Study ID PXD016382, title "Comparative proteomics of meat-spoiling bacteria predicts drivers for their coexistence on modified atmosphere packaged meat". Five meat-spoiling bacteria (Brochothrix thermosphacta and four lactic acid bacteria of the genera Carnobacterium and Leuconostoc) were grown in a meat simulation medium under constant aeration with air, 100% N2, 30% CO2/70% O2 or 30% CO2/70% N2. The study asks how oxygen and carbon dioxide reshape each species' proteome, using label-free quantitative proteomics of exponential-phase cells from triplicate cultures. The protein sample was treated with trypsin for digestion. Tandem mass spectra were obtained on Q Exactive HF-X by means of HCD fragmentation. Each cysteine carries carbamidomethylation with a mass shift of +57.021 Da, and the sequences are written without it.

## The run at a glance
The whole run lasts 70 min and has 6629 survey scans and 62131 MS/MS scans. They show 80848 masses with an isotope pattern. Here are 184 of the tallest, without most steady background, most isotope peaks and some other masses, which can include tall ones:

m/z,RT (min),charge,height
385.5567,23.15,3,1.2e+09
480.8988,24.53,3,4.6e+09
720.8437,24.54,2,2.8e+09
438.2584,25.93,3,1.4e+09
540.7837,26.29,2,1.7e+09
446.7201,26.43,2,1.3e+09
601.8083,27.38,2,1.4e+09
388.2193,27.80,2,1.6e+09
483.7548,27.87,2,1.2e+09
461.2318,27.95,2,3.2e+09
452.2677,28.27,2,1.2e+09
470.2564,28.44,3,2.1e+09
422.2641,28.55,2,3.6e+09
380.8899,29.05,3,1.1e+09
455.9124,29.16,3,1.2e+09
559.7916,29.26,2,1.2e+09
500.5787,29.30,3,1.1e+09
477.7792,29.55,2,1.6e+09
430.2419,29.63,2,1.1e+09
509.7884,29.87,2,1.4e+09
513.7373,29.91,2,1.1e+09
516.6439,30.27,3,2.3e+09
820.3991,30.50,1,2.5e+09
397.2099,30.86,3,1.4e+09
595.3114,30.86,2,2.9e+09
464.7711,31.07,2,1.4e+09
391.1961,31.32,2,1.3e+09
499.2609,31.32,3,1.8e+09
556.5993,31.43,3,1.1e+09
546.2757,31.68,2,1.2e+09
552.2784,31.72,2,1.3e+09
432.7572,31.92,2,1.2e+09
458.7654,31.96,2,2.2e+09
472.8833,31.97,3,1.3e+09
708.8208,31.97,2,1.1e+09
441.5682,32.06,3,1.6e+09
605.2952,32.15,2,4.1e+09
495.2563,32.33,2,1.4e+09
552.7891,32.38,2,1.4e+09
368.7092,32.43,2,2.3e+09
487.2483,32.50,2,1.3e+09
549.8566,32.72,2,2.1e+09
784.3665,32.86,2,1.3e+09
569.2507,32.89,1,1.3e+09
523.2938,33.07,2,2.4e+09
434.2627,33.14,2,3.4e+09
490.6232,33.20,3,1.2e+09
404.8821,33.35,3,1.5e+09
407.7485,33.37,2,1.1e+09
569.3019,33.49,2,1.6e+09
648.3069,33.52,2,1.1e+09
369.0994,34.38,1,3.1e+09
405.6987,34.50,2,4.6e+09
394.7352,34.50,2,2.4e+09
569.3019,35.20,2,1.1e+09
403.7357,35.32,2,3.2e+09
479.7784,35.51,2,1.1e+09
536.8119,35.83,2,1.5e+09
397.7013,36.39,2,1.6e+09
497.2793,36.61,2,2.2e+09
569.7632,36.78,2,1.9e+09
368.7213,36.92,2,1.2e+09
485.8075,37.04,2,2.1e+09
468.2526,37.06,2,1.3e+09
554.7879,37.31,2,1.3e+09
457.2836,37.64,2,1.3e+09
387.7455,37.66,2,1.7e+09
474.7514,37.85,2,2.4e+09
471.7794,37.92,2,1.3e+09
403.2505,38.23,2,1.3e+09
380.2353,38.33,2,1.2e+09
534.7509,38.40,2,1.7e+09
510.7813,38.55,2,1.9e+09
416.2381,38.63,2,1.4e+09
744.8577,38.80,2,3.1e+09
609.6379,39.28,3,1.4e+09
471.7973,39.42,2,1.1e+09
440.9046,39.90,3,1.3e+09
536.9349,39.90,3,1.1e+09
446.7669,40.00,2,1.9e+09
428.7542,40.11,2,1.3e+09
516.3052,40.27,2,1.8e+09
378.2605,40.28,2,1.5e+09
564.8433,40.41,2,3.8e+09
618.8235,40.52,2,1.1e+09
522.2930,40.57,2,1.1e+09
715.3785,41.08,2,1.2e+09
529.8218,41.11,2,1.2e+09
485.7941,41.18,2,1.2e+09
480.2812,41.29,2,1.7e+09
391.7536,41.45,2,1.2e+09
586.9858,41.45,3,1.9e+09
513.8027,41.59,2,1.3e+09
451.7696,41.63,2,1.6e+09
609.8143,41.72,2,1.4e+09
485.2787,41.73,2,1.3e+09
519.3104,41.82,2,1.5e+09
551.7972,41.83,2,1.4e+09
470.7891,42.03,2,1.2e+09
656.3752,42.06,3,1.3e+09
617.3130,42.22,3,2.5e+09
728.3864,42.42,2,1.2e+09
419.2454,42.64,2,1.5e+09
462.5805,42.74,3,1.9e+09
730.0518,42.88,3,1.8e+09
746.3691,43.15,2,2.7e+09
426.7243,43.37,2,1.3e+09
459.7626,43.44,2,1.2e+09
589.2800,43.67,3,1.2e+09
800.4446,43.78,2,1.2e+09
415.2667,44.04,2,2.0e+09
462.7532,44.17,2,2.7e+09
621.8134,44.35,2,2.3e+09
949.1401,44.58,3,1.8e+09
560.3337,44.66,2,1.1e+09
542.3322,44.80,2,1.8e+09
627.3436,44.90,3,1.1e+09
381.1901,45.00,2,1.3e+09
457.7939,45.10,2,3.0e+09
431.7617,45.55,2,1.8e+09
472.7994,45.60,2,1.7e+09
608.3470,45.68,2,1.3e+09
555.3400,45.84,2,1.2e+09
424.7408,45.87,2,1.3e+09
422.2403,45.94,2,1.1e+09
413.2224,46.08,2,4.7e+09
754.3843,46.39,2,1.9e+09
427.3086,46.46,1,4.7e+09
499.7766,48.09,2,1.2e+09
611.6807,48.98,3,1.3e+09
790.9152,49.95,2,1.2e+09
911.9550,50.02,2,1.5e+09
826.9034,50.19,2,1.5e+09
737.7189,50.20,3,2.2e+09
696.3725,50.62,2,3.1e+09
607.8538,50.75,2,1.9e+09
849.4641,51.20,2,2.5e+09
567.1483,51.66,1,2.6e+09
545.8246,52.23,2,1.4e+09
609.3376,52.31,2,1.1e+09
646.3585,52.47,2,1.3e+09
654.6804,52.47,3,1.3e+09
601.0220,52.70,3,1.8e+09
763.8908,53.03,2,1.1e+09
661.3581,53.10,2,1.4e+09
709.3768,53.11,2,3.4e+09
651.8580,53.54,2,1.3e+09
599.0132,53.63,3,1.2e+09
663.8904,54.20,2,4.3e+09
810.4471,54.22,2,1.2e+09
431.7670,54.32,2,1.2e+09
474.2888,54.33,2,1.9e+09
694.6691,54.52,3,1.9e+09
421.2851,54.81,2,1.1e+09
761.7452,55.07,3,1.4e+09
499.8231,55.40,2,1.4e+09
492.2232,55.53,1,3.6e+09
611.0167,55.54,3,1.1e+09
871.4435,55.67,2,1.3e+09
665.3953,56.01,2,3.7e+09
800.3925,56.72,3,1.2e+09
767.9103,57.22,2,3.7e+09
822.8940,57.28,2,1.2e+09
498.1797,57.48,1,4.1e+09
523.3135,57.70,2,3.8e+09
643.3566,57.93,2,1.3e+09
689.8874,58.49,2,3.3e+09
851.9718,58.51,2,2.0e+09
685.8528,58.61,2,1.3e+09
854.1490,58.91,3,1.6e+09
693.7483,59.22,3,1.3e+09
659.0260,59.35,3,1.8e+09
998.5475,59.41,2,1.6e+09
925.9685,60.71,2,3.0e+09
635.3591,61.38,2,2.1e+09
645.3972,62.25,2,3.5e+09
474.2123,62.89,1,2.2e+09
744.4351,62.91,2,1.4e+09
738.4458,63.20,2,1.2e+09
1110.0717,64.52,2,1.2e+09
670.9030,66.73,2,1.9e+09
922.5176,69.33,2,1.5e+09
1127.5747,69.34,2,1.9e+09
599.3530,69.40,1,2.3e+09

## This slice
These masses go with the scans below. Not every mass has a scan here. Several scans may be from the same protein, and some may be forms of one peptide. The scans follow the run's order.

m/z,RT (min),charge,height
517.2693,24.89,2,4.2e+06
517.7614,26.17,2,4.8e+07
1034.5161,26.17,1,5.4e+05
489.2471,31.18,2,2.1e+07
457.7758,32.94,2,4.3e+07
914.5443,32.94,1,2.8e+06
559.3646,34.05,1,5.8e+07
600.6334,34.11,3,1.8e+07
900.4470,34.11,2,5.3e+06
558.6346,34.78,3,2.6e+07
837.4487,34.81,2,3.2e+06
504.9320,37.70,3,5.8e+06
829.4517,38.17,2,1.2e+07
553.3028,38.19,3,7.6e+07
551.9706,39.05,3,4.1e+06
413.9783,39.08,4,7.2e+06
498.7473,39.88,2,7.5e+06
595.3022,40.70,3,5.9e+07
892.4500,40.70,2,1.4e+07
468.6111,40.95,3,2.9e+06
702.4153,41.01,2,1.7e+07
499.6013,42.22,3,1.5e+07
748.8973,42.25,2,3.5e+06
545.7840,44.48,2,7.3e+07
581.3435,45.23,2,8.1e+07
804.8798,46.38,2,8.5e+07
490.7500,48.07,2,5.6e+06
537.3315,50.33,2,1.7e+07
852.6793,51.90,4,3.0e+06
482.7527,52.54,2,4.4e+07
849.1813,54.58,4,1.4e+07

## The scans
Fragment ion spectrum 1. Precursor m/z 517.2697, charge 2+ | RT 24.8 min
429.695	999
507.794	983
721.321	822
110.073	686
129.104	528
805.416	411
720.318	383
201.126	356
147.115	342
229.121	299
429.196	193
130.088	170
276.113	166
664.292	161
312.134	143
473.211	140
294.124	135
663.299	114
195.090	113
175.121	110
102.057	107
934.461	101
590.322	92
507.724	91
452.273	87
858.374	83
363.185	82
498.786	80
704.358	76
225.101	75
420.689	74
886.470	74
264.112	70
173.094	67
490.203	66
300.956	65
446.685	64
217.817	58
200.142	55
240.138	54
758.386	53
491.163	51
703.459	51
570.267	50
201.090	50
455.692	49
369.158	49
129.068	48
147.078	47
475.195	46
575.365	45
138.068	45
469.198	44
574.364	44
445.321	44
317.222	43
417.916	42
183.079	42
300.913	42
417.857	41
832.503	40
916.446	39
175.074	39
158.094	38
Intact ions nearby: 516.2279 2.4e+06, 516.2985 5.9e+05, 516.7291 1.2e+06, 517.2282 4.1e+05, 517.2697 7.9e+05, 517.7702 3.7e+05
Assigned peaks:
m/z 147.115: y(1) +K
m/z 317.222: y(3) +GI
m/z 590.322: y(6) +GSE
m/z 805.416: y(8) +TN
m/z 934.461: y(9) +E
m/z 229.121: b(2) +VE
m/z 129.104: y(1)-H2O
m/z 130.088: y(1)-NH3
m/z 916.446: y(9)-H2O
m/z 201.126: a(2)
m/z 102.057: imm(E)
Rank 1: VETNGSEGIK
Reliability: firm
Other contenders: n/a
Source protein: Fructose-specific PTS transporter subunit EIIC (RAK27_05935, A0AAW9K4L0)

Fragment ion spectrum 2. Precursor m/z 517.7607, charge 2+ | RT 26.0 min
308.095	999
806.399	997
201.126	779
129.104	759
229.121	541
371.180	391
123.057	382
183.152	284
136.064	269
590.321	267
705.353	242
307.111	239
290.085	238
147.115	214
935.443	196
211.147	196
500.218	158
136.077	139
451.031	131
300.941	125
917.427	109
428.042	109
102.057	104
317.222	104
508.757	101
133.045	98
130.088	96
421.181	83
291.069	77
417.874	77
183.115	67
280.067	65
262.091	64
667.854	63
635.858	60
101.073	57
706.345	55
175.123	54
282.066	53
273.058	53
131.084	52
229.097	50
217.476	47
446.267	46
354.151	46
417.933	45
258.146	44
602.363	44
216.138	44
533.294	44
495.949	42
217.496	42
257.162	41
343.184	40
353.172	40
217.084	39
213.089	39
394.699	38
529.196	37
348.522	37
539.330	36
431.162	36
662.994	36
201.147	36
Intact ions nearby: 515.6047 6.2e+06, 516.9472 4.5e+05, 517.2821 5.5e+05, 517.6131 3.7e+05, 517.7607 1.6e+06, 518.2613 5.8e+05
Relative to scan 1, the neutral mass is about 0.98 Da heavier. Recurring here: scan 1's b(2), y(1), y(3) and y(6). Moved by the same mass: scan 1's y(8) to 806.399, y(9) to 935.443.
Assigned peaks:
m/z 147.115: y(1) +K
m/z 317.222: y(3) +GI
m/z 446.267: y(4) +E
m/z 533.294: y(5) +S
m/z 590.321: y(6) +G
m/z 705.353: y(7) +N[Deamidated]
m/z 806.399: y(8) +T
m/z 935.443: y(9) +E
m/z 229.121: b(2) +VE
m/z 129.104: y(1)-H2O
m/z 130.088: y(1)-NH3
m/z 258.146: y(5)-H2O²⁺
m/z 394.699: y(8)-H2O²⁺
m/z 917.427: y(9)-H2O
m/z 201.126: a(2)
m/z 508.757: precursor-H2O²⁺
m/z 102.057: imm(E)
Rank 1: VETN[Deamidated]GSEGIK
Reliability: firm
Other contenders: n/a
Source protein: Fructose-specific PTS transporter subunit EIIC (RAK27_05935, A0AAW9K4L0)

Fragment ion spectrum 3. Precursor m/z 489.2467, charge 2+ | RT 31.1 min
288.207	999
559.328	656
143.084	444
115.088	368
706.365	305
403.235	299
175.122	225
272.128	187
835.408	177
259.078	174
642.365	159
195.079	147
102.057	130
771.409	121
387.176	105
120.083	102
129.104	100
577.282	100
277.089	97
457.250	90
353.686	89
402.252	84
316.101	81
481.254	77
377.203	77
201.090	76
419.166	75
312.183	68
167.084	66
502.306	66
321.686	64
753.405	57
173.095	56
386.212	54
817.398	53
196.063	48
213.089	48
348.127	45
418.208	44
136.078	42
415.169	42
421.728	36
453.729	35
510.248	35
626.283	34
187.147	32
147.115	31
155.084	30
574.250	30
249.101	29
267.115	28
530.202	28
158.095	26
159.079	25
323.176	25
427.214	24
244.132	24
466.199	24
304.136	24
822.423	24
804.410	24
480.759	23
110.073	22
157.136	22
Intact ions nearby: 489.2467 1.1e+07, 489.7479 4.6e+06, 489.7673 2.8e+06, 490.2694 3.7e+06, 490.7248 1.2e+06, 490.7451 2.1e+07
Assigned peaks:
m/z 175.122: y(1) +R
m/z 288.207: y(2) +I
m/z 403.235: y(3) +D
m/z 502.306: y(4) +V
m/z 559.328: y(5) +G
m/z 706.365: y(6) +M[Oxidation]
m/z 353.686: y(6)²⁺
m/z 835.408: y(7) +E
m/z 418.208: y(7)²⁺
m/z 453.729: y(8)²⁺ +A
m/z 143.084: b(2) +AA
m/z 272.128: b(3) +E
m/z 419.166: b(4) +M[Oxidation]
m/z 158.095: y(1)-NH3
m/z 386.212: y(3)-NH3
m/z 642.365: y(6)-CH4SO
m/z 321.686: y(6)-CH4SO²⁺
m/z 771.409: y(7)-CH4SO
m/z 817.398: y(7)-H2O
m/z 421.728: y(8)-CH4SO²⁺
m/z 626.283: b(7)-CH4SO
m/z 115.088: a(2)
m/z 244.132: a(3)
m/z 457.250: precursor-CH4SO²⁺
m/z 173.095: internal AE-CO
m/z 201.090: internal AE
m/z 259.078: internal EM[Oxidation]-H2O
m/z 277.089: internal EM[Oxidation]
m/z 304.136: internal M[Oxidation]GV
m/z 348.127: internal AEM[Oxidation]
m/z 102.057: imm(E)
Rank 1: AAEM[Oxidation]GVDIR
Reliability: firm
Other contenders: n/a
Source protein: Fructose-specific PTS transporter subunit EIIC (RAK27_05935, A0AAW9K4L0)

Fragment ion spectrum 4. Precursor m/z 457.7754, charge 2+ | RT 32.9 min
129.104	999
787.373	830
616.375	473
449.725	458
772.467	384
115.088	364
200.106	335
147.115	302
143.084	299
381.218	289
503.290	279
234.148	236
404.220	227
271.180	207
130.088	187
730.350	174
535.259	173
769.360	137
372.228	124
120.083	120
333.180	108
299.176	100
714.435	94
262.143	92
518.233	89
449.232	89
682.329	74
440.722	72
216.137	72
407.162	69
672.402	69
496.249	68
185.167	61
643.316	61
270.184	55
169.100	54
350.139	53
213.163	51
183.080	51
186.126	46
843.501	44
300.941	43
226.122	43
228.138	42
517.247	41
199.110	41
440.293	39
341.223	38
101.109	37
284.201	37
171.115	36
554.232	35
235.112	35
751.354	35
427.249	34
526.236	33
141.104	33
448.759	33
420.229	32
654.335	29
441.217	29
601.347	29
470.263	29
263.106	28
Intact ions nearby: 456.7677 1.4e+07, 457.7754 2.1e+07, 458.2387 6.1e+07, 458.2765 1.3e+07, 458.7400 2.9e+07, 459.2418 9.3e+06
Assigned peaks:
m/z 147.115: y(1) +K
m/z 262.143: y(2) +D
m/z 333.180: y(3) +A
m/z 404.220: y(4) +A
m/z 503.290: y(5) +V
m/z 616.375: y(6) +I
m/z 772.467: y(8) +GV
m/z 843.501: y(9) +A
m/z 143.084: b(2) +AA
m/z 200.106: b(3) +G
m/z 299.176: b(4) +V
m/z 129.104: y(1)-H2O
m/z 130.088: y(1)-NH3
m/z 115.088: a(2)
m/z 271.180: a(4)
m/z 228.138: internal AGV
m/z 270.184: internal GVI
m/z 284.201: internal IVA
m/z 341.223: internal AGVI
m/z 101.109: imm(K)
Rank 1: AAGVIVAADK
Reliability: firm
Other contenders: n/a
Source protein: Fructose-specific PTS transporter subunit EIIC (RAK27_05935, A0AAW9K4L0)
Another precursor seems to contribute: KGSFDFSK/2 at m/z 458.24, with b(2) 186.126, y(2) 234.148, y(3) 381.218, b(4) 420.229, y(4) 496.249, b(5) 535.259, y(5) 643.316, b(6) 682.329, y(6) 730.350, b(7) 769.360, y(7) 787.373

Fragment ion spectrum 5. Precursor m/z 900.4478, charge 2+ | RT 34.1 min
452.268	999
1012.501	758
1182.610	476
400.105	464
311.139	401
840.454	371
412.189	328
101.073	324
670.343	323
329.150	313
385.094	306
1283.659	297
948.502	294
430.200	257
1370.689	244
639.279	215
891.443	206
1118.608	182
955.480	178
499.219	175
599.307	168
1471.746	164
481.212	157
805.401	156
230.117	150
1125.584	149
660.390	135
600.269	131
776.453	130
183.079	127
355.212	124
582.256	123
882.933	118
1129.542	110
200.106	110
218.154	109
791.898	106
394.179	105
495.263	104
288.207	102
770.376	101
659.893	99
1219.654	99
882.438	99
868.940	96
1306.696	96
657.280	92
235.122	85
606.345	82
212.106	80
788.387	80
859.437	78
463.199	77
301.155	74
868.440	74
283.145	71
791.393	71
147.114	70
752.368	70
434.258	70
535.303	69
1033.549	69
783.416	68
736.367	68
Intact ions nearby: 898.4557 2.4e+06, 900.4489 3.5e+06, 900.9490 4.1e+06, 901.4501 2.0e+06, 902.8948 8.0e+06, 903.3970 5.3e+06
Assigned peaks:
m/z 147.114: y(1) +K
m/z 218.154: y(2) +A
m/z 355.212: y(3) +H
m/z 452.268: y(4) +P
m/z 599.307: y(5) +M[Oxidation]
m/z 670.343: y(6) +A
m/z 783.416: y(7) +I
m/z 840.454: y(8) +G
m/z 955.480: y(9) +D
m/z 1012.501: y(10) +G
m/z 1125.584: y(11) +L
m/z 1182.610: y(12) +G
m/z 1283.659: y(13) +T
m/z 1370.689: y(14) +S
m/z 1471.746: y(15) +T
m/z 736.367: y(15)²⁺
m/z 329.150: b(3) +EAQ
m/z 430.200: b(4) +T
m/z 788.387: b(8)
m/z 434.258: y(4)-H2O
m/z 535.303: y(5)-CH4SO
m/z 606.345: y(6)-CH4SO
m/z 776.453: y(8)-CH4SO
m/z 948.502: y(10)-CH4SO
m/z 1118.608: y(12)-CH4SO
m/z 1219.654: y(13)-CH4SO
m/z 1306.696: y(14)-CH4SO
m/z 791.393: y(16)-H2O²⁺
m/z 791.898: y(16)-NH3²⁺
m/z 183.079: b(2)-H2O
m/z 311.139: b(3)-H2O
m/z 412.189: b(4)-H2O
m/z 499.219: b(5)-H2O
m/z 600.269: b(6)-H2O
m/z 770.376: b(8)-H2O
m/z 301.155: a(3)
m/z 868.440: precursor-CH4SO²⁺
m/z 891.443: precursor-H2O²⁺
m/z 200.106: internal AQ
m/z 212.106: internal QT-H2O
m/z 230.117: internal QT
m/z 235.122: internal PH
m/z 101.073: imm(Q)
m/z 868.940: precursor-CH4SO²⁺ isotope
Rank 1: EAQTSTGLGDGIAM[Oxidation]PHAK
Reliability: firm
Other contenders: n/a
Source protein: Fructose-specific PTS transporter subunit EIIC (RAK27_05935, A0AAW9K4L0)

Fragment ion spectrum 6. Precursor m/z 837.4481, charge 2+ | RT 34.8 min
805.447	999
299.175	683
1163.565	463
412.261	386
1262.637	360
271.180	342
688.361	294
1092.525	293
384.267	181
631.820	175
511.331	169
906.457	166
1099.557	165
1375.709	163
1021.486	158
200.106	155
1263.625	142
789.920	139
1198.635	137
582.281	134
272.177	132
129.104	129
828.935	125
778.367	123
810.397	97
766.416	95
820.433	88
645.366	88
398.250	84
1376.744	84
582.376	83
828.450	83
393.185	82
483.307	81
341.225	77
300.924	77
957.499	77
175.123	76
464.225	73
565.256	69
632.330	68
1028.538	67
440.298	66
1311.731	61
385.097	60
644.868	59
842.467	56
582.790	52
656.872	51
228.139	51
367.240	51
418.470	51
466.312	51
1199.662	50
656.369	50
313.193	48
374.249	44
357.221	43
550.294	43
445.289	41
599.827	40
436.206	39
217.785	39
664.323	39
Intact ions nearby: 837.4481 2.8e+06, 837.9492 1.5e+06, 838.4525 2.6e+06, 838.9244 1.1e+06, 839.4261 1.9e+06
Compared with scan 4, this peptide measures about 759.35 Da heavier. Shared peaks include that scan's b(3) and b(4). Moved by the same mass: scan 4's y(1) to 906.457 (y(7) here), y(2) to 1021.486 (y(8) here), y(3) to 1092.525 (y(9) here), y(4) to 1163.565 (y(10) here), y(5) to 1262.637 (y(11) here).
Assigned peaks:
m/z 175.123: y(1) +R
m/z 436.206: y(3) +M[Oxidation]N
m/z 664.323: y(5) +VE
m/z 778.367: y(6) +N
m/z 906.457: y(7) +K
m/z 1021.486: y(8) +D
m/z 1092.525: y(9) +A
m/z 1163.565: y(10) +A
m/z 582.281: y(10)²⁺
m/z 1262.637: y(11) +V
m/z 631.820: y(11)²⁺
m/z 1375.709: y(12) +I
m/z 688.361: y(12)²⁺
m/z 766.416: y(14)²⁺ +GV
m/z 200.106: b(3) +AAG
m/z 299.175: b(4) +V
m/z 412.261: b(5) +I
m/z 511.331: b(6) +V
m/z 582.376: b(7) +A
m/z 1099.557: y(10)-CH4SO
m/z 1198.635: y(11)-CH4SO
m/z 271.180: a(4)
m/z 384.267: a(5)
m/z 805.447: precursor-CH4SO²⁺
m/z 828.450: precursor-H2O²⁺
m/z 828.935: precursor-NH3²⁺
m/z 228.139: internal AGV
m/z 341.225: internal AGVI
Rank 1: AAGVIVAADKNVEM[Oxidation]NR
Reliability: firm
Other contenders: n/a
Source protein: Fructose-specific PTS transporter subunit EIIC (RAK27_05935, A0AAW9K4L0)

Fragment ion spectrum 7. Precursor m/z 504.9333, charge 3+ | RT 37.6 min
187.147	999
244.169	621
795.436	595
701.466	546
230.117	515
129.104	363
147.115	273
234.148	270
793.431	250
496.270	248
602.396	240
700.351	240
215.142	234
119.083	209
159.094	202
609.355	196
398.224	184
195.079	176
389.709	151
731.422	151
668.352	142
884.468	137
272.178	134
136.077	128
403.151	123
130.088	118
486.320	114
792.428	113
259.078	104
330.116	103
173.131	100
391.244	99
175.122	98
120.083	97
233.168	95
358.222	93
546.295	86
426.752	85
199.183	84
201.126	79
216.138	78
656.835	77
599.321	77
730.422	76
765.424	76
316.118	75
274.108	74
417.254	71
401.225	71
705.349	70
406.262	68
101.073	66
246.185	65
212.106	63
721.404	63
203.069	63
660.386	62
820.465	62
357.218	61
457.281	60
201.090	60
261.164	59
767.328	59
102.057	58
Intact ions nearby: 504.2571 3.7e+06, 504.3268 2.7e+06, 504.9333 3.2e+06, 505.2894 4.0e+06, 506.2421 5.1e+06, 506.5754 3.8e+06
Assigned peaks:
m/z 147.115: y(1) +K
m/z 721.404: y(6)
m/z 884.468: y(7) +Y
m/z 599.321: y(10)²⁺ +AEI
m/z 656.835: y(11)²⁺ +N[Deamidated]
m/z 700.351: y(12)²⁺ +S
m/z 201.126: b(2) +IS
m/z 129.104: y(1)-H2O
m/z 130.088: y(1)-NH3
m/z 820.465: y(7)-CH4SO
m/z 668.352: y(12)-CH4SO²⁺
m/z 173.131: a(2)
m/z 102.057: imm(E)
m/z 136.077: imm(Y)
Rank 1: ISN[Deamidated]AEIYKEGIM[Oxidation]K
Reliability: good
Other contenders: n/a
Source protein: Fructose-specific PTS transporter subunit EIIC (RAK27_05935, A0AAW9K4L0)

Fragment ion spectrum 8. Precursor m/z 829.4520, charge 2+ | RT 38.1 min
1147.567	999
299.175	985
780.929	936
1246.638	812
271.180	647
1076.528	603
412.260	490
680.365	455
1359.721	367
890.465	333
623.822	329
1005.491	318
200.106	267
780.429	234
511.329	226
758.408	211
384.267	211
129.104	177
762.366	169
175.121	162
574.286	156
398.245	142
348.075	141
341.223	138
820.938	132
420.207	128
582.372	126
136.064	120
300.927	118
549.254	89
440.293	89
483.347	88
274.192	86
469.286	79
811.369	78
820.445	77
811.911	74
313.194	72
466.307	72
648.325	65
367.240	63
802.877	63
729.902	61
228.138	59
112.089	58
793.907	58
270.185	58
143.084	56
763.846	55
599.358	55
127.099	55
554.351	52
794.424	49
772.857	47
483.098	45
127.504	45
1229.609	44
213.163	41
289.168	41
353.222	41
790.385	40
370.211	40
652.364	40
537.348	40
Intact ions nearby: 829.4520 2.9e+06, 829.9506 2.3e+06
Against scan 6, this peptide measures about 15.99 Da lighter. Shared peaks include scan 6's b(3), b(4), b(5), b(6), b(7) and y(1). Shifted by that mass: that scan's y(3) to 420.207, y(5) to 648.325, y(6) to 762.366, y(7) to 890.465, y(8) to 1005.491.
Assigned peaks:
m/z 175.121: y(1) +R
m/z 289.168: y(2) +N
m/z 420.207: y(3) +M
m/z 549.254: y(4) +E
m/z 648.325: y(5) +V
m/z 762.366: y(6) +N
m/z 890.465: y(7) +K
m/z 1005.491: y(8) +D
m/z 1076.528: y(9) +A
m/z 1147.567: y(10) +A
m/z 574.286: y(10)²⁺
m/z 1246.638: y(11) +V
m/z 623.822: y(11)²⁺
m/z 1359.721: y(12) +I
m/z 680.365: y(12)²⁺
m/z 729.902: y(13)²⁺ +V
m/z 758.408: y(14)²⁺ +G
m/z 143.084: b(2) +AA
m/z 200.106: b(3) +G
m/z 299.175: b(4) +V
m/z 412.260: b(5) +I
m/z 511.329: b(6) +V
m/z 582.372: b(7) +A
m/z 1229.609: y(11)-NH3
m/z 271.180: a(4)
m/z 384.267: a(5)
m/z 820.445: precursor-H2O²⁺
m/z 820.938: precursor-NH3²⁺
m/z 213.163: internal VI
m/z 228.138: internal AGV
m/z 270.185: internal GVI
m/z 341.223: internal AGVI
m/z 112.089: imm(R-NH3)
Rank 1: AAGVIVAADKNVEMNR
Reliability: firm
Other contenders: n/a
Source protein: Fructose-specific PTS transporter subunit EIIC (RAK27_05935, A0AAW9K4L0)

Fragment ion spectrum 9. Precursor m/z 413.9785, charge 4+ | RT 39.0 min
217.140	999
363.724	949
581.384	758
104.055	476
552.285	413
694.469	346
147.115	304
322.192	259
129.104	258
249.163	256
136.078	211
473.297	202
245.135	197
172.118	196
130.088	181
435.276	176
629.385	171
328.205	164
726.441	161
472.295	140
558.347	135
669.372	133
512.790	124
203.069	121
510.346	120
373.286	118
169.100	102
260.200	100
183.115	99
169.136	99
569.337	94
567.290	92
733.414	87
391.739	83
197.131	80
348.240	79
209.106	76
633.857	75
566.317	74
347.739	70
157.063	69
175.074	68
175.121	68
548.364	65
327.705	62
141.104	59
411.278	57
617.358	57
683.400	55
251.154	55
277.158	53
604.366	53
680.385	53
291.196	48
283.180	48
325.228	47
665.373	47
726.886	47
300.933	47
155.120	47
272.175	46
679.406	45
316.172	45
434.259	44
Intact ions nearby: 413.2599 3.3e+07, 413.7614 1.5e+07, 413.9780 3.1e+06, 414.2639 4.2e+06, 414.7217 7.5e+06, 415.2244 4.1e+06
Assigned peaks:
m/z 175.121: y(1) +R
m/z 434.259: y(3) +MK
m/z 604.366: y(5) +GI
m/z 733.414: y(6) +E
m/z 512.790: y(8)²⁺ +YK
m/z 569.337: y(9)²⁺ +I
m/z 633.857: y(10)²⁺ +E
m/z 669.372: y(11)²⁺ +A
m/z 726.886: y(12)²⁺ +N[Deamidated]
m/z 183.115: b(2)-H2O
m/z 104.055: imm(M)
m/z 136.078: imm(Y)
Rank 1: ISN[Deamidated]AEIYKEGIMKR
Reliability: good
Other contenders: n/a
Source protein: Fructose-specific PTS transporter subunit EIIC (RAK27_05935, A0AAW9K4L0)

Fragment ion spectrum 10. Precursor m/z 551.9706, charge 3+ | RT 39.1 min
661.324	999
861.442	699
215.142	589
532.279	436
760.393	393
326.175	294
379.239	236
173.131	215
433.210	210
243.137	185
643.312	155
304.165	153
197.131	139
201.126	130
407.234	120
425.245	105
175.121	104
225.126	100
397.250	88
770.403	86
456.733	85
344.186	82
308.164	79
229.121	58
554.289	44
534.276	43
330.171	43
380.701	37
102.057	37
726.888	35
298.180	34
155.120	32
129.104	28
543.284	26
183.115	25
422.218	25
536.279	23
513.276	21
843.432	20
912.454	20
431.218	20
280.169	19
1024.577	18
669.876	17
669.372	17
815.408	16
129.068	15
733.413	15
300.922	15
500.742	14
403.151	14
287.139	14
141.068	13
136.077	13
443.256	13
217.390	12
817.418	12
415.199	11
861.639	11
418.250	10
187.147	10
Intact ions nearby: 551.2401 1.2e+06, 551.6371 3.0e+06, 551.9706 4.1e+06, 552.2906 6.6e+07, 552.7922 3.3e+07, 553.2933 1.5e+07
Assigned peaks:
m/z 175.121: y(1) +R
m/z 733.413: y(6)
m/z 1024.577: y(8) +YK
m/z 669.372: y(11)²⁺ +AEI
m/z 726.888: y(12)²⁺ +N[Deamidated]
m/z 770.403: y(13)²⁺ +S
m/z 201.126: b(2) +IS
m/z 183.115: b(2)-H2O
m/z 173.131: a(2)
m/z 102.057: imm(E)
m/z 136.077: imm(Y)
m/z 669.876: y(11)²⁺ isotope
Rank 1: ISN[Deamidated]AEIYKEGIMKR picked at isotope +1
Reliability: tentative
Other contenders: n/a
Source protein: Fructose-specific PTS transporter subunit EIIC (RAK27_05935, A0AAW9K4L0), if the peptide is right

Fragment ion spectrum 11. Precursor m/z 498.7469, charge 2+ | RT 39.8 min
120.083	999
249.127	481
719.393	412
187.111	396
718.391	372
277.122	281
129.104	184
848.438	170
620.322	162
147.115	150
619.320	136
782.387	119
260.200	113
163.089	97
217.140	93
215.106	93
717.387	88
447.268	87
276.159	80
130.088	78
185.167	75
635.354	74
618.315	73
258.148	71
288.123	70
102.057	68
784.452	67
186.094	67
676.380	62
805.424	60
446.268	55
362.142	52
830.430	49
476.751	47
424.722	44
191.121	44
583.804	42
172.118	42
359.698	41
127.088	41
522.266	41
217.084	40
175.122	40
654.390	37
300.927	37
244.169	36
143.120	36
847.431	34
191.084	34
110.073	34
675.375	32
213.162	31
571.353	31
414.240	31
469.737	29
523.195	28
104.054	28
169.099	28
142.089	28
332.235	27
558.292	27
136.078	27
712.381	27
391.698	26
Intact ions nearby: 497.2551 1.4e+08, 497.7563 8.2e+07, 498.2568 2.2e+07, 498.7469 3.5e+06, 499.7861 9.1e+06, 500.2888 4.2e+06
Assigned peaks:
m/z 147.115: y(1) +K
m/z 260.200: y(2) +L
m/z 522.266: y(4) +M[Oxidation]D
m/z 635.354: y(5) +I
m/z 782.387: y(6) +M[Oxidation]
m/z 391.698: y(6)²⁺
m/z 215.106: b(2) +DV
m/z 362.142: b(3) +M[Oxidation]
m/z 129.104: y(1)-H2O
m/z 130.088: y(1)-NH3
m/z 571.353: y(5)-CH4SO
m/z 718.391: y(6)-CH4SO
m/z 359.698: y(6)-CH4SO²⁺
m/z 187.111: a(2)
m/z 104.054: imm(M)
Rank 1: DVM[Oxidation]IM[Oxidation]DLK
Reliability: firm
Other contenders: n/a
Source protein: Fructose-specific PTS transporter subunit EIIC (RAK27_05935, A0AAW9K4L0)

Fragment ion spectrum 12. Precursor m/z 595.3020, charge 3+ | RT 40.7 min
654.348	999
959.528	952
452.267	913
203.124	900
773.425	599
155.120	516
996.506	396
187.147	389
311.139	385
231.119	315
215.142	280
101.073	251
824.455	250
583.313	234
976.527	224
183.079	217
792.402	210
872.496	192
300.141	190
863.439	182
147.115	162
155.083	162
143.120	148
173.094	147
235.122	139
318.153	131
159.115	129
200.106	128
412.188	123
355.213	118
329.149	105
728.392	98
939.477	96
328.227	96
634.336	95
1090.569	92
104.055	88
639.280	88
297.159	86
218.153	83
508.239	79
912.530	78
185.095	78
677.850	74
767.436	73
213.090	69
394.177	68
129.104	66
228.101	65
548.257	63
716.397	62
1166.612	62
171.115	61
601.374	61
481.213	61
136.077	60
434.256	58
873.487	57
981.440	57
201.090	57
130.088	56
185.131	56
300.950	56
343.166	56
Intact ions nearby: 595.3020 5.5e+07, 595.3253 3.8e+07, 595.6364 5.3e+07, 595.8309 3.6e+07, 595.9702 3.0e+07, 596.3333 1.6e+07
Against scan 5, the neutral mass is about 16.00 Da lighter. The peaks in common include scan 5's b(3), y(1), y(2), y(3) and y(4). Shifted by that mass: scan 5's y(5) to 583.313, y(6) to 654.348, y(7) to 767.436, y(8) to 824.455, y(9) to 939.477.
Assigned peaks:
m/z 147.115: y(1) +K
m/z 218.153: y(2) +A
m/z 355.213: y(3) +H
m/z 452.267: y(4) +P
m/z 583.313: y(5) +M
m/z 654.348: y(6) +A
m/z 767.436: y(7) +I
m/z 824.455: y(8) +G
m/z 939.477: y(9) +D
m/z 996.506: y(10) +G
m/z 1166.612: y(12) +GL
m/z 634.336: y(13)²⁺ +T
m/z 677.850: y(14)²⁺ +S
m/z 792.402: y(16)²⁺ +QT
m/z 201.090: b(2) +EA
m/z 329.149: b(3) +Q
m/z 129.104: y(1)-H2O
m/z 130.088: y(1)-NH3
m/z 434.256: y(4)-H2O
m/z 183.079: b(2)-H2O
m/z 311.139: b(3)-H2O
m/z 412.188: b(4)-H2O
m/z 173.094: a(2)
m/z 300.141: internal AMP
m/z 343.166: internal GLGD
m/z 101.073: imm(Q)
m/z 104.055: imm(M)
Rank 1: EAQTSTGLGDGIAMPHAK
Reliability: firm
Other contenders: n/a
Source protein: Fructose-specific PTS transporter subunit EIIC (RAK27_05935, A0AAW9K4L0)
Another precursor seems to contribute: VMSVGDNQLVK/2 at m/z 595.33, with b(2) 231.119, b(3) 318.153, y(5) 601.374, y(7) 773.425, y(8) 872.496, y(9) 959.528, y(10) 1090.569

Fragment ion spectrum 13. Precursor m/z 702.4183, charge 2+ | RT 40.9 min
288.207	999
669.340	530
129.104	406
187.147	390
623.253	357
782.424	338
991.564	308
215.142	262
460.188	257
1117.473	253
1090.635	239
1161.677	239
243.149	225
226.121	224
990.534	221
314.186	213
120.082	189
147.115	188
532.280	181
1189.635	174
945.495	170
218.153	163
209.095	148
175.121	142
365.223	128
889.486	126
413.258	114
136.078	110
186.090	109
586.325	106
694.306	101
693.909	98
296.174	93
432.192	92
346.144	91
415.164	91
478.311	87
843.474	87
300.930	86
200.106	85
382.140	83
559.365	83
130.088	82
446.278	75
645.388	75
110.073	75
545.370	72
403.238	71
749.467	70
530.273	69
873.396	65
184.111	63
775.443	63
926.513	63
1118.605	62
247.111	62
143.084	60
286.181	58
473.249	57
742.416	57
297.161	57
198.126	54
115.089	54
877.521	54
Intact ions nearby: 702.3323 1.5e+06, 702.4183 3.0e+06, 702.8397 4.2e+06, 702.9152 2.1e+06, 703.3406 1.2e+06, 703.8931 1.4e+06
Assigned peaks:
m/z 147.115: y(1) +K
m/z 218.153: y(2) +A
m/z 365.223: y(3) +F
m/z 478.311: y(4) +L
m/z 749.467: y(7) +ATV
m/z 877.521: y(8) +Q
m/z 991.564: y(9) +N
m/z 1090.635: y(10) +V
m/z 1161.677: y(11) +A
m/z 645.388: y(12)²⁺ +K
m/z 243.149: b(2) +NK
m/z 314.186: b(3) +A
m/z 413.258: b(4) +V
m/z 926.513: b(9)
m/z 129.104: y(1)-H2O
m/z 130.088: y(1)-NH3
m/z 226.121: b(2)-NH3
m/z 296.174: b(3)-H2O
m/z 297.161: b(3)-NH3
m/z 693.909: precursor-NH3²⁺
m/z 120.082: imm(F)
Rank 1: NKAVNQATVLFAK
Reliability: good
Other contenders: n/a
Source protein: Fructose-specific PTS transporter subunit EIIC (RAK27_05935, A0AAW9K4L0)
Another precursor seems to contribute: TLAQTNTDIALSR/2 at m/z 702.39, with y(1) 175.121, b(2) 215.142, b(3) 286.181, y(4) 446.278, y(5) 559.365, y(7) 775.443, y(8) 889.486, y(9) 990.534, y(11) 1189.635

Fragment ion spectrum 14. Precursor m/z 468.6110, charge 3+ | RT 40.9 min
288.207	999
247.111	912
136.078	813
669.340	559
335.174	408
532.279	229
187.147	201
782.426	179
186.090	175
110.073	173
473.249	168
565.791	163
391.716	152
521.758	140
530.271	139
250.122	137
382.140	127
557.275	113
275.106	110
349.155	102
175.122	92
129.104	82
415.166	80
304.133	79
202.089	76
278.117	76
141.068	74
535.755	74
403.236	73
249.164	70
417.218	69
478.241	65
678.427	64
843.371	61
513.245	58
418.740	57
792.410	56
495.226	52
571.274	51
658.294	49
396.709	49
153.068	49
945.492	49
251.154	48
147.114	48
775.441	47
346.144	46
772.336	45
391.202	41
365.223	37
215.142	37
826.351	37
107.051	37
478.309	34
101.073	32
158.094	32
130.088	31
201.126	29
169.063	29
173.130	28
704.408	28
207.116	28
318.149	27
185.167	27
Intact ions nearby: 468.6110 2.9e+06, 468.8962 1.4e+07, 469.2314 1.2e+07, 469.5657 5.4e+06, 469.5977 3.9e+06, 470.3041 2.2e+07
Same neutral mass as scan 13, at another charge and at about the same time. Shared peaks include that scan's y(1), y(3) and y(4).
Assigned peaks:
m/z 147.114: y(1) +K
m/z 365.223: y(3) +FA
m/z 478.309: y(4) +L
m/z 678.427: y(6) +TV
m/z 130.088: y(1)-NH3
m/z 201.126: y(2)-NH3
Rank 1: NKAVNQATVLFAK
Reliability: good
Other contenders: NAKVNQATVLFAK, speculative
The peaks leave doubt about the order of one residue pair.
Source protein: Fructose-specific PTS transporter subunit EIIC (RAK27_05935, A0AAW9K4L0)

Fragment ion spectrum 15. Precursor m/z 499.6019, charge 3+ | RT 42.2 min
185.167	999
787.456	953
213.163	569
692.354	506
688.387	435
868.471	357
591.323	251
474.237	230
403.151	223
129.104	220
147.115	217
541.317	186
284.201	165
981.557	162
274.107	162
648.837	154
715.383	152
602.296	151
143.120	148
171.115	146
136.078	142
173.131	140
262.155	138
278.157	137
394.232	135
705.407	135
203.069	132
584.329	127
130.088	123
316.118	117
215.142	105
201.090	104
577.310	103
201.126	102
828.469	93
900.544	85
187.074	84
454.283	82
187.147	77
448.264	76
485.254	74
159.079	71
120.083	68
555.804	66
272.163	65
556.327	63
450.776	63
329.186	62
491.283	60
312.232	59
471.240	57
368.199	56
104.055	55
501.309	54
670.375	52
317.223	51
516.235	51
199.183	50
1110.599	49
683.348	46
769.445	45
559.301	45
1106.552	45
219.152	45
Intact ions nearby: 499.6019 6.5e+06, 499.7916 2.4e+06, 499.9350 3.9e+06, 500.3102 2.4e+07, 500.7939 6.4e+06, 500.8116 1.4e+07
Compared with scan 7, the neutral mass is about 15.99 Da lighter. The peaks in common include that scan's b(2) and y(1). Moved by the same mass, divided by the ion's charge: that scan's y(6) to 705.407, y(7) to 868.471, y(10)²⁺ to 591.323, y(11)²⁺ to 648.837, y(12)²⁺ to 692.354.
Assigned peaks:
m/z 147.115: y(1) +K
m/z 278.157: y(2) +M
m/z 448.264: y(4) +GI
m/z 577.310: y(5) +E
m/z 705.407: y(6) +K
m/z 868.471: y(7) +Y
m/z 981.557: y(8) +I
m/z 491.283: y(8)²⁺
m/z 1110.599: y(9) +E
m/z 555.804: y(9)²⁺
m/z 591.323: y(10)²⁺ +A
m/z 648.837: y(11)²⁺ +N[Deamidated]
m/z 692.354: y(12)²⁺ +S
m/z 201.126: b(2) +IS
m/z 516.235: b(5) +N[Deamidated]AE
m/z 1106.552: b(10)
m/z 129.104: y(1)-H2O
m/z 130.088: y(1)-NH3
m/z 559.301: y(5)-H2O
m/z 683.348: y(12)-H2O²⁺
m/z 173.131: a(2)
m/z 274.107: internal SN[Deamidated]A
m/z 316.118: internal N[Deamidated]AE
m/z 403.151: internal SN[Deamidated]AE
m/z 104.055: imm(M)
m/z 136.078: imm(Y)
Rank 1: ISN[Deamidated]AEIYKEGIMK
Reliability: firm
Other contenders: n/a
Source protein: Fructose-specific PTS transporter subunit EIIC (RAK27_05935, A0AAW9K4L0)

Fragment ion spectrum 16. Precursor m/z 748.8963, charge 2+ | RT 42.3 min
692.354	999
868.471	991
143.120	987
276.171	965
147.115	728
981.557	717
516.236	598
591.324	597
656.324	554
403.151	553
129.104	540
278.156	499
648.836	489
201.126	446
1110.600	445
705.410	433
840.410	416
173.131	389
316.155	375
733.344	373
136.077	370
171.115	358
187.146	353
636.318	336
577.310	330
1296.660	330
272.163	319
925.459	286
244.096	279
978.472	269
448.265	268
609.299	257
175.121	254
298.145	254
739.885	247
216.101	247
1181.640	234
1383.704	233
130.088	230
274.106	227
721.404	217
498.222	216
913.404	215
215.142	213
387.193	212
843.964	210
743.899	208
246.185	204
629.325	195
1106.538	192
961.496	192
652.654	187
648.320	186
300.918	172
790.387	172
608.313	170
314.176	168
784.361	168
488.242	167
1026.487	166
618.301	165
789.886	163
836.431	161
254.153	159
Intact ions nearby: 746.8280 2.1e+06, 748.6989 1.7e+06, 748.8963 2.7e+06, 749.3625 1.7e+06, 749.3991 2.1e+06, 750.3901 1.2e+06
Same neutral mass as scan 15, in a different charge state and at about the same time. The peaks in common include that scan's y(5), y(6), y(7), y(8), y(9), y(10)²⁺, y(11)²⁺ and y(12)²⁺.
Assigned peaks:
m/z 147.115: y(1) +K
m/z 278.156: y(2) +M
m/z 448.265: y(4) +GI
m/z 577.310: y(5) +E
m/z 705.410: y(6) +K
m/z 868.471: y(7) +Y
m/z 981.557: y(8) +I
m/z 1110.600: y(9) +E
m/z 1181.640: y(10) +A
m/z 591.324: y(10)²⁺
m/z 1296.660: y(11) +N[Deamidated]
m/z 648.836: y(11)²⁺
m/z 1383.704: y(12) +S
m/z 692.354: y(12)²⁺
m/z 201.126: b(2) +IS
m/z 316.155: b(3) +N[Deamidated]
m/z 387.193: b(4) +A
m/z 516.236: b(5) +E
m/z 629.325: b(6) +I
m/z 129.104: y(1)-H2O
m/z 130.088: y(1)-NH3
m/z 298.145: b(3)-H2O
m/z 498.222: b(5)-H2O
m/z 173.131: a(2)
m/z 488.242: a(5)
m/z 739.885: precursor-H2O²⁺
m/z 143.120: internal GI-CO
m/z 171.115: internal GI
m/z 274.106: internal SN[Deamidated]A
m/z 314.176: internal AEI
m/z 403.151: internal SN[Deamidated]AE
m/z 136.077: imm(Y)
Rank 1: ISN[Deamidated]AEIYKEGIMK
Reliability: firm
Other contenders: n/a
Source protein: Fructose-specific PTS transporter subunit EIIC (RAK27_05935, A0AAW9K4L0)

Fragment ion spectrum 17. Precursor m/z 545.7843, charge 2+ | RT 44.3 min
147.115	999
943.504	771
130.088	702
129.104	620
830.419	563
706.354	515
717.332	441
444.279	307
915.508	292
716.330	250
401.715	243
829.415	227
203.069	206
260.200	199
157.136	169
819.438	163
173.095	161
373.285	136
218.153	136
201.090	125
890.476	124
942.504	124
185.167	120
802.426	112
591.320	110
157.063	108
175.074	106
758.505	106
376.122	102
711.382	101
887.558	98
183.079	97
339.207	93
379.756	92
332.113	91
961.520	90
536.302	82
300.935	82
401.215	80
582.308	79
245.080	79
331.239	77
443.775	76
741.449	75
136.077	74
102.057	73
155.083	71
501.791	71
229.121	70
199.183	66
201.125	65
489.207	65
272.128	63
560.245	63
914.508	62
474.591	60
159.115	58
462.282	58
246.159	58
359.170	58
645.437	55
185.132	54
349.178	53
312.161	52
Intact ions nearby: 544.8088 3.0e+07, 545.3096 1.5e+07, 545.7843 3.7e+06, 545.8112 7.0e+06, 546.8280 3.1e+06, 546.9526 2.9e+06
Assigned peaks:
m/z 147.115: y(1) +K
m/z 218.153: y(2) +A
m/z 331.239: y(3) +I
m/z 462.282: y(4) +M
m/z 591.320: y(5) +E
m/z 706.354: y(6) +D
m/z 819.438: y(7) +I
m/z 890.476: y(8) +A
m/z 961.520: y(9) +A
m/z 201.090: b(2) +EA
m/z 272.128: b(3) +A
m/z 129.104: y(1)-H2O
m/z 130.088: y(1)-NH3
m/z 201.125: y(2)-NH3
m/z 401.215: y(7)-H2O²⁺
m/z 943.504: y(9)-H2O
m/z 183.079: b(2)-H2O
m/z 102.057: a(1)
m/z 173.095: a(2)
m/z 157.136: internal AI-CO
m/z 185.132: internal AI
m/z 229.121: internal ID
m/z 245.080: internal DE
m/z 376.122: internal DEM
m/z 489.207: internal IDEM
Rank 1: EAAIDEMIAK
Reliability: firm
Other contenders: n/a
Source protein: Fructose-specific PTS transporter subunit EIIC (RAK27_05935, A0AAW9K4L0)
Another precursor seems to contribute: SDEIRDLLK/2 at m/z 544.81, with b(2) 203.069, y(2) 260.200, b(3) 332.113, y(3) 373.285, b(6) 716.330, b(7) 829.415, b(8) 942.504

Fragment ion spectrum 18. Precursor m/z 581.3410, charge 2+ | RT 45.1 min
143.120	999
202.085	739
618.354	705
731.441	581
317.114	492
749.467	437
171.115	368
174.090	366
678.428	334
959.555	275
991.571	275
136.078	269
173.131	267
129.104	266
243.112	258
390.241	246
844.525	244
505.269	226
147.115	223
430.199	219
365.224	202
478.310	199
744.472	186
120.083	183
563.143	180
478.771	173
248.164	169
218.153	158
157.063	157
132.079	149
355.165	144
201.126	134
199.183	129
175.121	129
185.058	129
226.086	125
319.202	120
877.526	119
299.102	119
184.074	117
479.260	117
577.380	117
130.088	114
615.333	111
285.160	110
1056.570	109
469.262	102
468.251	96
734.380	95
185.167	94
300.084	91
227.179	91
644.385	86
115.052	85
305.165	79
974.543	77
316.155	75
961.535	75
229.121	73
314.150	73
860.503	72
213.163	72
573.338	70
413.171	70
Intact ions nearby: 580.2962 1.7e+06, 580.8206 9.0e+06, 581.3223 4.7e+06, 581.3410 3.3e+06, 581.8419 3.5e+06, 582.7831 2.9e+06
Compared with scan 14, this peptide measures about 242.14 Da lighter. Recurring here: scan 14's y(1), y(3), y(4) and y(6).
Assigned peaks:
m/z 147.115: y(1) +K
m/z 218.153: y(2) +A
m/z 365.224: y(3) +F
m/z 478.310: y(4) +L
m/z 577.380: y(5) +V
m/z 678.428: y(6) +T
m/z 749.467: y(7) +A
m/z 877.526: y(8) +Q
m/z 991.571: y(9) +N
m/z 171.115: b(2) +AV
m/z 285.160: b(3) +N
m/z 129.104: y(1)-H2O
m/z 130.088: y(1)-NH3
m/z 201.126: y(2)-NH3
m/z 860.503: y(8)-NH3
m/z 974.543: y(9)-NH3
m/z 143.120: a(2)
m/z 314.150: internal NQA
m/z 120.083: imm(F)
Rank 1: AVNQATVLFAK
Reliability: firm
Other contenders: n/a
Source protein: Fructose-specific PTS transporter subunit EIIC (RAK27_05935, A0AAW9K4L0)
Another precursor seems to contribute: NSDLILDAATK/2 at m/z 580.82, with b(2) 202.085, y(2) 248.164, b(3) 317.114, y(3) 319.202, y(4) 390.241, b(4) 430.199, y(5) 505.269, y(6) 618.354, y(7) 731.441, y(8) 844.525, y(9) 959.555

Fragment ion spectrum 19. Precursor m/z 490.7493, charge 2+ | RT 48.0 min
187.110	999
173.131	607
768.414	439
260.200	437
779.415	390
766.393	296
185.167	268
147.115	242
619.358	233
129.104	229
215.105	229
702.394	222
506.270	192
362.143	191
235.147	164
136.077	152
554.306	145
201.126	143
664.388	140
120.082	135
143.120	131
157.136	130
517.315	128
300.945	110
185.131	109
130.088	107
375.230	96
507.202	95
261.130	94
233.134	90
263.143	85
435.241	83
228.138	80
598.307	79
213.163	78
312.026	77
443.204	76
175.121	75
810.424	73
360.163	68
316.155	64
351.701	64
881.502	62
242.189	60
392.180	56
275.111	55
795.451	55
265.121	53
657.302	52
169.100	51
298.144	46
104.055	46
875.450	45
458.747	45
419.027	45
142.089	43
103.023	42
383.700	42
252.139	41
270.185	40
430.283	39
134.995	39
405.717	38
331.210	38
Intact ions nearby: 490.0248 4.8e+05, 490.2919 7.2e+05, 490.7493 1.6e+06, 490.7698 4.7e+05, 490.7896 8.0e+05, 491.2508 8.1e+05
Relative to scan 11, this peptide measures about 16.00 Da lighter. The peaks in common include that scan's b(2), b(3), y(1) and y(2). Shifted by that mass, divided by the ion's charge: scan 11's y(4) to 506.270, y(5) to 619.358, y(6) to 766.393, y(6)²⁺ to 383.700.
Assigned peaks:
m/z 147.115: y(1) +K
m/z 260.200: y(2) +L
m/z 375.230: y(3) +D
m/z 506.270: y(4) +M
m/z 619.358: y(5) +I
m/z 766.393: y(6) +M[Oxidation]
m/z 383.700: y(6)²⁺
m/z 215.105: b(2) +DV
m/z 362.143: b(3) +M[Oxidation]
m/z 129.104: y(1)-H2O
m/z 130.088: y(1)-NH3
m/z 242.189: y(2)-H2O
m/z 702.394: y(6)-CH4SO
m/z 351.701: y(6)-CH4SO²⁺
m/z 298.144: b(3)-CH4SO
m/z 657.302: b(6)-CH4SO
m/z 187.110: a(2)
m/z 458.747: precursor-CH4SO²⁺
m/z 360.163: internal IMD
m/z 507.202: internal M[Oxidation]IMD
m/z 104.055: imm(M)
Rank 1: DVM[Oxidation]IMDLK
Reliability: firm
Other contenders: n/a
Source protein: Fructose-specific PTS transporter subunit EIIC (RAK27_05935, A0AAW9K4L0)
Another precursor seems to contribute: SIDFSVVGR/2 at m/z 490.27, with y(1) 175.121, b(2) 201.126, b(3) 316.155, y(3) 331.210, y(4) 430.283, y(5) 517.315, y(6) 664.388, y(7) 779.415

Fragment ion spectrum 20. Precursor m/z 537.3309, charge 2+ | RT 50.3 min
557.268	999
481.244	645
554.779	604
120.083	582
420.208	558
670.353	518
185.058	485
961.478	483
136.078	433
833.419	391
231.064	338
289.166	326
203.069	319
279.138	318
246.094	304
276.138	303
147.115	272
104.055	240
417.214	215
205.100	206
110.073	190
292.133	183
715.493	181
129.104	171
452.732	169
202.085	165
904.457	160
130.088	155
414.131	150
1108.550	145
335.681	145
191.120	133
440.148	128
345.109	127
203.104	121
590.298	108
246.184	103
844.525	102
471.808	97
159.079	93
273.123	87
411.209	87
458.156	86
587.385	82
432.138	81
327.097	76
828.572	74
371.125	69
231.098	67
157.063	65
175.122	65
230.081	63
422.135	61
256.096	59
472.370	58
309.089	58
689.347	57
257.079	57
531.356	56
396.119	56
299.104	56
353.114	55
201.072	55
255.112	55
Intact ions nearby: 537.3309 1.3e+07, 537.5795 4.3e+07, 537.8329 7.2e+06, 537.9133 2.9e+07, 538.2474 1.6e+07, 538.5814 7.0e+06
Assigned peaks:
m/z 147.115: y(1) +K
m/z 246.184: y(2) +V
m/z 587.385: y(5) +DLL
m/z 828.572: y(7) +IK
m/z 471.808: y(8)²⁺ +N
m/z 246.094: b(2) +MN
m/z 129.104: y(1)-H2O
m/z 130.088: y(1)-NH3
m/z 104.055: imm(M)
Rank 1: MNIKDLLVK
Reliability: good
Other contenders: n/a
Source protein: Fructose-specific PTS transporter subunit EIIC (RAK27_05935, A0AAW9K4L0)
Another precursor seems to contribute: DDNSAFGAYLHMGGR/3 at m/z 537.58, with y(1) 175.122, b(2) 231.064, y(3) 289.166, b(3) 345.109, y(4) 420.208, b(4) 432.138, y(5) 557.268, y(6) 670.353, y(7) 833.419, y(8) 904.457, y(9) 961.478, y(10) 1108.550

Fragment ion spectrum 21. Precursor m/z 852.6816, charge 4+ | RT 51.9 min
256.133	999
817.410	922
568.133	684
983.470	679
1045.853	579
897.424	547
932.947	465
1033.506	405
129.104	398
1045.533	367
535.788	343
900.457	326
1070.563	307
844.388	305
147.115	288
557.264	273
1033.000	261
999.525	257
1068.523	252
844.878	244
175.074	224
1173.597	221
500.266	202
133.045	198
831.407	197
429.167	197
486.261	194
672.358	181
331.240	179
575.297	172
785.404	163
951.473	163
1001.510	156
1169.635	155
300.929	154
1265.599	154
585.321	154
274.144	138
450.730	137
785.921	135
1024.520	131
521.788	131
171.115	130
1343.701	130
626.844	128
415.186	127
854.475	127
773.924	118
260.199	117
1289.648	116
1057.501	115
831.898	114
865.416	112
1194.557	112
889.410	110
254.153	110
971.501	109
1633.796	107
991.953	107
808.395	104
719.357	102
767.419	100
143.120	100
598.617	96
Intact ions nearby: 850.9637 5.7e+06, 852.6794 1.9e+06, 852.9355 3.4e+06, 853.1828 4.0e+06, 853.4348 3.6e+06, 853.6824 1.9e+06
Assigned peaks:
m/z 147.115: y(1) +K
m/z 260.199: y(2) +L
m/z 331.240: y(3) +A
m/z 1057.501: y(9)
m/z 1194.557: y(10) +H
m/z 1265.599: y(11) +A
m/z 1633.796: y(15)
m/z 817.410: y(15)²⁺
m/z 897.424: y(16)²⁺ +C
m/z 598.617: y(16)³⁺
m/z 932.947: y(17)²⁺ +A
m/z 983.470: y(18)²⁺ +T
m/z 1033.000: y(19)²⁺ +V
m/z 1068.523: y(20)²⁺ +A
m/z 1289.648: y(24)²⁺
m/z 1045.533: y(29)³⁺
m/z 415.186: b(8)²⁺
m/z 129.104: y(1)-H2O
m/z 785.404: y(15)-CH4SO²⁺
m/z 808.395: y(15)-H2O²⁺
m/z 951.473: y(18)-CH4SO²⁺
m/z 256.133: internal SAP
m/z 429.167: internal PSED
m/z 557.264: internal PSEDK
m/z 133.045: imm(C(cam))
m/z 1033.506: y(19)²⁺ isotope
Rank 1: NSAPSEDKPFVVAVTACPTGIAHTYM[Oxidation]AEDALK picked at isotope +1
Reliability: good
Other contenders: n/a
Source protein: Fructose-specific PTS transporter subunit EIIC (RAK27_05935, A0AAW9K4L0)

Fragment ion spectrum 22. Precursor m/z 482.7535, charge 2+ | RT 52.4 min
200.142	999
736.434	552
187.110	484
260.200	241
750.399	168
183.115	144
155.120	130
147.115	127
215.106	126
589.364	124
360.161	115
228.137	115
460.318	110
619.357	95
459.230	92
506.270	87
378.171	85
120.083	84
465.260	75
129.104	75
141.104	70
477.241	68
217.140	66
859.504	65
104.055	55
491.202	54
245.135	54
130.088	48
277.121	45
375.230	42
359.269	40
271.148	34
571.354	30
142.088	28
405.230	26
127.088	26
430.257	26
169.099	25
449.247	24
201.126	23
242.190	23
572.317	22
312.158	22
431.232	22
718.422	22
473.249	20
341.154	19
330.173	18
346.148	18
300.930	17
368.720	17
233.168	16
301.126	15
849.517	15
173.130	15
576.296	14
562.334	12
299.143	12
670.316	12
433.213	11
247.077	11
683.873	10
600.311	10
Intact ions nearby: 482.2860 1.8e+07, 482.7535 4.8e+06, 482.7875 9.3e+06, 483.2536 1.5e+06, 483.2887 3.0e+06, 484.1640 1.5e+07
Against scan 19, this peptide measures about 15.99 Da lighter. Recurring here: scan 19's b(2), y(1), y(2), y(3), y(4) and y(5). Moved by the same mass: scan 19's b(3) to 346.148, y(6) to 750.399.
Assigned peaks:
m/z 147.115: y(1) +K
m/z 260.200: y(2) +L
m/z 375.230: y(3) +D
m/z 506.270: y(4) +M
m/z 619.357: y(5) +I
m/z 750.399: y(6) +M
m/z 215.106: b(2) +DV
m/z 346.148: b(3) +M
m/z 459.230: b(4) +I
m/z 129.104: y(1)-H2O
m/z 130.088: y(1)-NH3
m/z 242.190: y(2)-H2O
m/z 187.110: a(2)
m/z 360.161: internal IMD
m/z 473.249: internal IMDL
m/z 491.202: internal MIMD
m/z 104.055: imm(M)
Rank 1: DVMIMDLK
Reliability: firm
Other contenders: n/a
Source protein: Fructose-specific PTS transporter subunit EIIC (RAK27_05935, A0AAW9K4L0)
Another precursor seems to contribute: NIFETVIK/2 at m/z 482.29, with b(2) 228.137, y(3) 359.269, y(4) 460.318, y(5) 589.364, y(6) 736.434, y(7) 849.517

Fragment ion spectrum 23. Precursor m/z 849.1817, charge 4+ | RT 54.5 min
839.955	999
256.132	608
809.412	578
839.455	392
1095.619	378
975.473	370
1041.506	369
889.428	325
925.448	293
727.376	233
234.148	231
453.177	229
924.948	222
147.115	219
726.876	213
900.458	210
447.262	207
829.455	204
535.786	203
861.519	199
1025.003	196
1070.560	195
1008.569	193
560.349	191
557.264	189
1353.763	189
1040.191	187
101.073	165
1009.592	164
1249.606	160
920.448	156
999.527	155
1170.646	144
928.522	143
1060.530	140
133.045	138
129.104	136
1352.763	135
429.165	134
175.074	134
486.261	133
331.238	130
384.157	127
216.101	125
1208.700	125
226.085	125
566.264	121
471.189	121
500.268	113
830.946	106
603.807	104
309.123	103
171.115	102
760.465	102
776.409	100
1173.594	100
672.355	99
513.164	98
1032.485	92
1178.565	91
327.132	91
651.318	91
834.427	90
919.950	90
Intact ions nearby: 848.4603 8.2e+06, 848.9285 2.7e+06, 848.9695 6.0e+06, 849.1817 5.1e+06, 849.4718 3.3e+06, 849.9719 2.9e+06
Assigned peaks:
m/z 147.115: y(1) +K
m/z 331.238: y(3) +AL
m/z 1041.506: y(9)
m/z 1178.565: y(10) +H
m/z 1249.606: y(11) +A
m/z 809.412: y(15)²⁺
m/z 889.428: y(16)²⁺ +C
m/z 924.948: y(17)²⁺ +A
m/z 975.473: y(18)²⁺ +T
m/z 1025.003: y(19)²⁺ +V
m/z 1060.530: y(20)²⁺ +A
m/z 1040.191: y(29)³⁺
m/z 129.104: y(1)-H2O
m/z 256.132: internal SAP
m/z 429.165: internal PSED
m/z 557.264: internal PSEDK
m/z 133.045: imm(C(cam))
m/z 925.448: y(17)²⁺ isotope
Rank 1: NSAPSEDKPFVVAVTACPTGIAHTYMAEDALK picked at isotope +3
Reliability: good
Other contenders: n/a
Source protein: Fructose-specific PTS transporter subunit EIIC (RAK27_05935, A0AAW9K4L0)

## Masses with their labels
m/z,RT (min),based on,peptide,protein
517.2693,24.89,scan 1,VETNGSEGIK,Fructose-specific PTS transporter subunit EIIC (A0AAW9K4L0)
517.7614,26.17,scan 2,VETN[Deamidated]GSEGIK,Fructose-specific PTS transporter subunit EIIC (A0AAW9K4L0)
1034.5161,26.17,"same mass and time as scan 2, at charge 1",VETN[Deamidated]GSEGIK,Fructose-specific PTS transporter subunit EIIC (A0AAW9K4L0)
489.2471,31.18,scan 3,AAEM[Oxidation]GVDIR,Fructose-specific PTS transporter subunit EIIC (A0AAW9K4L0)
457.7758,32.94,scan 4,AAGVIVAADK,Fructose-specific PTS transporter subunit EIIC (A0AAW9K4L0)
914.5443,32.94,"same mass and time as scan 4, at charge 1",AAGVIVAADK,Fructose-specific PTS transporter subunit EIIC (A0AAW9K4L0)
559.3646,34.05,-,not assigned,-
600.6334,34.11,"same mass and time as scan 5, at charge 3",EAQTSTGLGDGIAM[Oxidation]PHAK,Fructose-specific PTS transporter subunit EIIC (A0AAW9K4L0)
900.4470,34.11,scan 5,EAQTSTGLGDGIAM[Oxidation]PHAK,Fructose-specific PTS transporter subunit EIIC (A0AAW9K4L0)
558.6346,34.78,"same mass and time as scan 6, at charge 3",AAGVIVAADKNVEM[Oxidation]NR,Fructose-specific PTS transporter subunit EIIC (A0AAW9K4L0)
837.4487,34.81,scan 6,AAGVIVAADKNVEM[Oxidation]NR,Fructose-specific PTS transporter subunit EIIC (A0AAW9K4L0)
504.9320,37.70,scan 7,ISN[Deamidated]AEIYKEGIM[Oxidation]K,Fructose-specific PTS transporter subunit EIIC (A0AAW9K4L0)
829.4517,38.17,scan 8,AAGVIVAADKNVEMNR,Fructose-specific PTS transporter subunit EIIC (A0AAW9K4L0)
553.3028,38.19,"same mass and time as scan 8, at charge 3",AAGVIVAADKNVEMNR,Fructose-specific PTS transporter subunit EIIC (A0AAW9K4L0)
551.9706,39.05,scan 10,ISN[Deamidated]AEIYKEGIMKR picked at isotope +1 (only a guess),"Fructose-specific PTS transporter subunit EIIC (A0AAW9K4L0), if the peptide is right"
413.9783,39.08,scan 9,ISN[Deamidated]AEIYKEGIMKR,Fructose-specific PTS transporter subunit EIIC (A0AAW9K4L0)
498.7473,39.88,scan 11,DVM[Oxidation]IM[Oxidation]DLK,Fructose-specific PTS transporter subunit EIIC (A0AAW9K4L0)
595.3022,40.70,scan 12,EAQTSTGLGDGIAMPHAK,Fructose-specific PTS transporter subunit EIIC (A0AAW9K4L0)
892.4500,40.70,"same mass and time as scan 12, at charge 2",EAQTSTGLGDGIAMPHAK,Fructose-specific PTS transporter subunit EIIC (A0AAW9K4L0)
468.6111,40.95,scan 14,NKAVNQATVLFAK,Fructose-specific PTS transporter subunit EIIC (A0AAW9K4L0)
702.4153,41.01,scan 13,NKAVNQATVLFAK,Fructose-specific PTS transporter subunit EIIC (A0AAW9K4L0)
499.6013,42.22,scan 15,ISN[Deamidated]AEIYKEGIMK,Fructose-specific PTS transporter subunit EIIC (A0AAW9K4L0)
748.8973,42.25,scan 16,ISN[Deamidated]AEIYKEGIMK,Fructose-specific PTS transporter subunit EIIC (A0AAW9K4L0)
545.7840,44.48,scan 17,EAAIDEMIAK,Fructose-specific PTS transporter subunit EIIC (A0AAW9K4L0)
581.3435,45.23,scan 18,AVNQATVLFAK,Fructose-specific PTS transporter subunit EIIC (A0AAW9K4L0)
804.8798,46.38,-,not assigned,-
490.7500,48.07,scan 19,DVM[Oxidation]IMDLK,Fructose-specific PTS transporter subunit EIIC (A0AAW9K4L0)
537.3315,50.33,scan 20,MNIKDLLVK,Fructose-specific PTS transporter subunit EIIC (A0AAW9K4L0)
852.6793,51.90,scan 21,NSAPSEDKPFVVAVTACPTGIAHTYM[Oxidation]AEDALK picked at isotope +1,Fructose-specific PTS transporter subunit EIIC (A0AAW9K4L0)
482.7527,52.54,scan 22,DVMIMDLK,Fructose-specific PTS transporter subunit EIIC (A0AAW9K4L0)
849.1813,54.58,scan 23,NSAPSEDKPFVVAVTACPTGIAHTYMAEDALK picked at isotope +3,Fructose-specific PTS transporter subunit EIIC (A0AAW9K4L0)

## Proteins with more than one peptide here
- Scans 1, 2, 3, 4, 5, 6, 7, 8, 9, 11, 12, 13, 14, 15, 16, 17, 18, 19, 20, 21, 22 and 23: 13 peptides of Fructose-specific PTS transporter subunit EIIC (RAK27_05935, A0AAW9K4L0). These scans cover residues 1-17, 22-31, 38-82, 166-197, 200-218 and 229-244 of its 629 residues. Scan 10 may belong here too.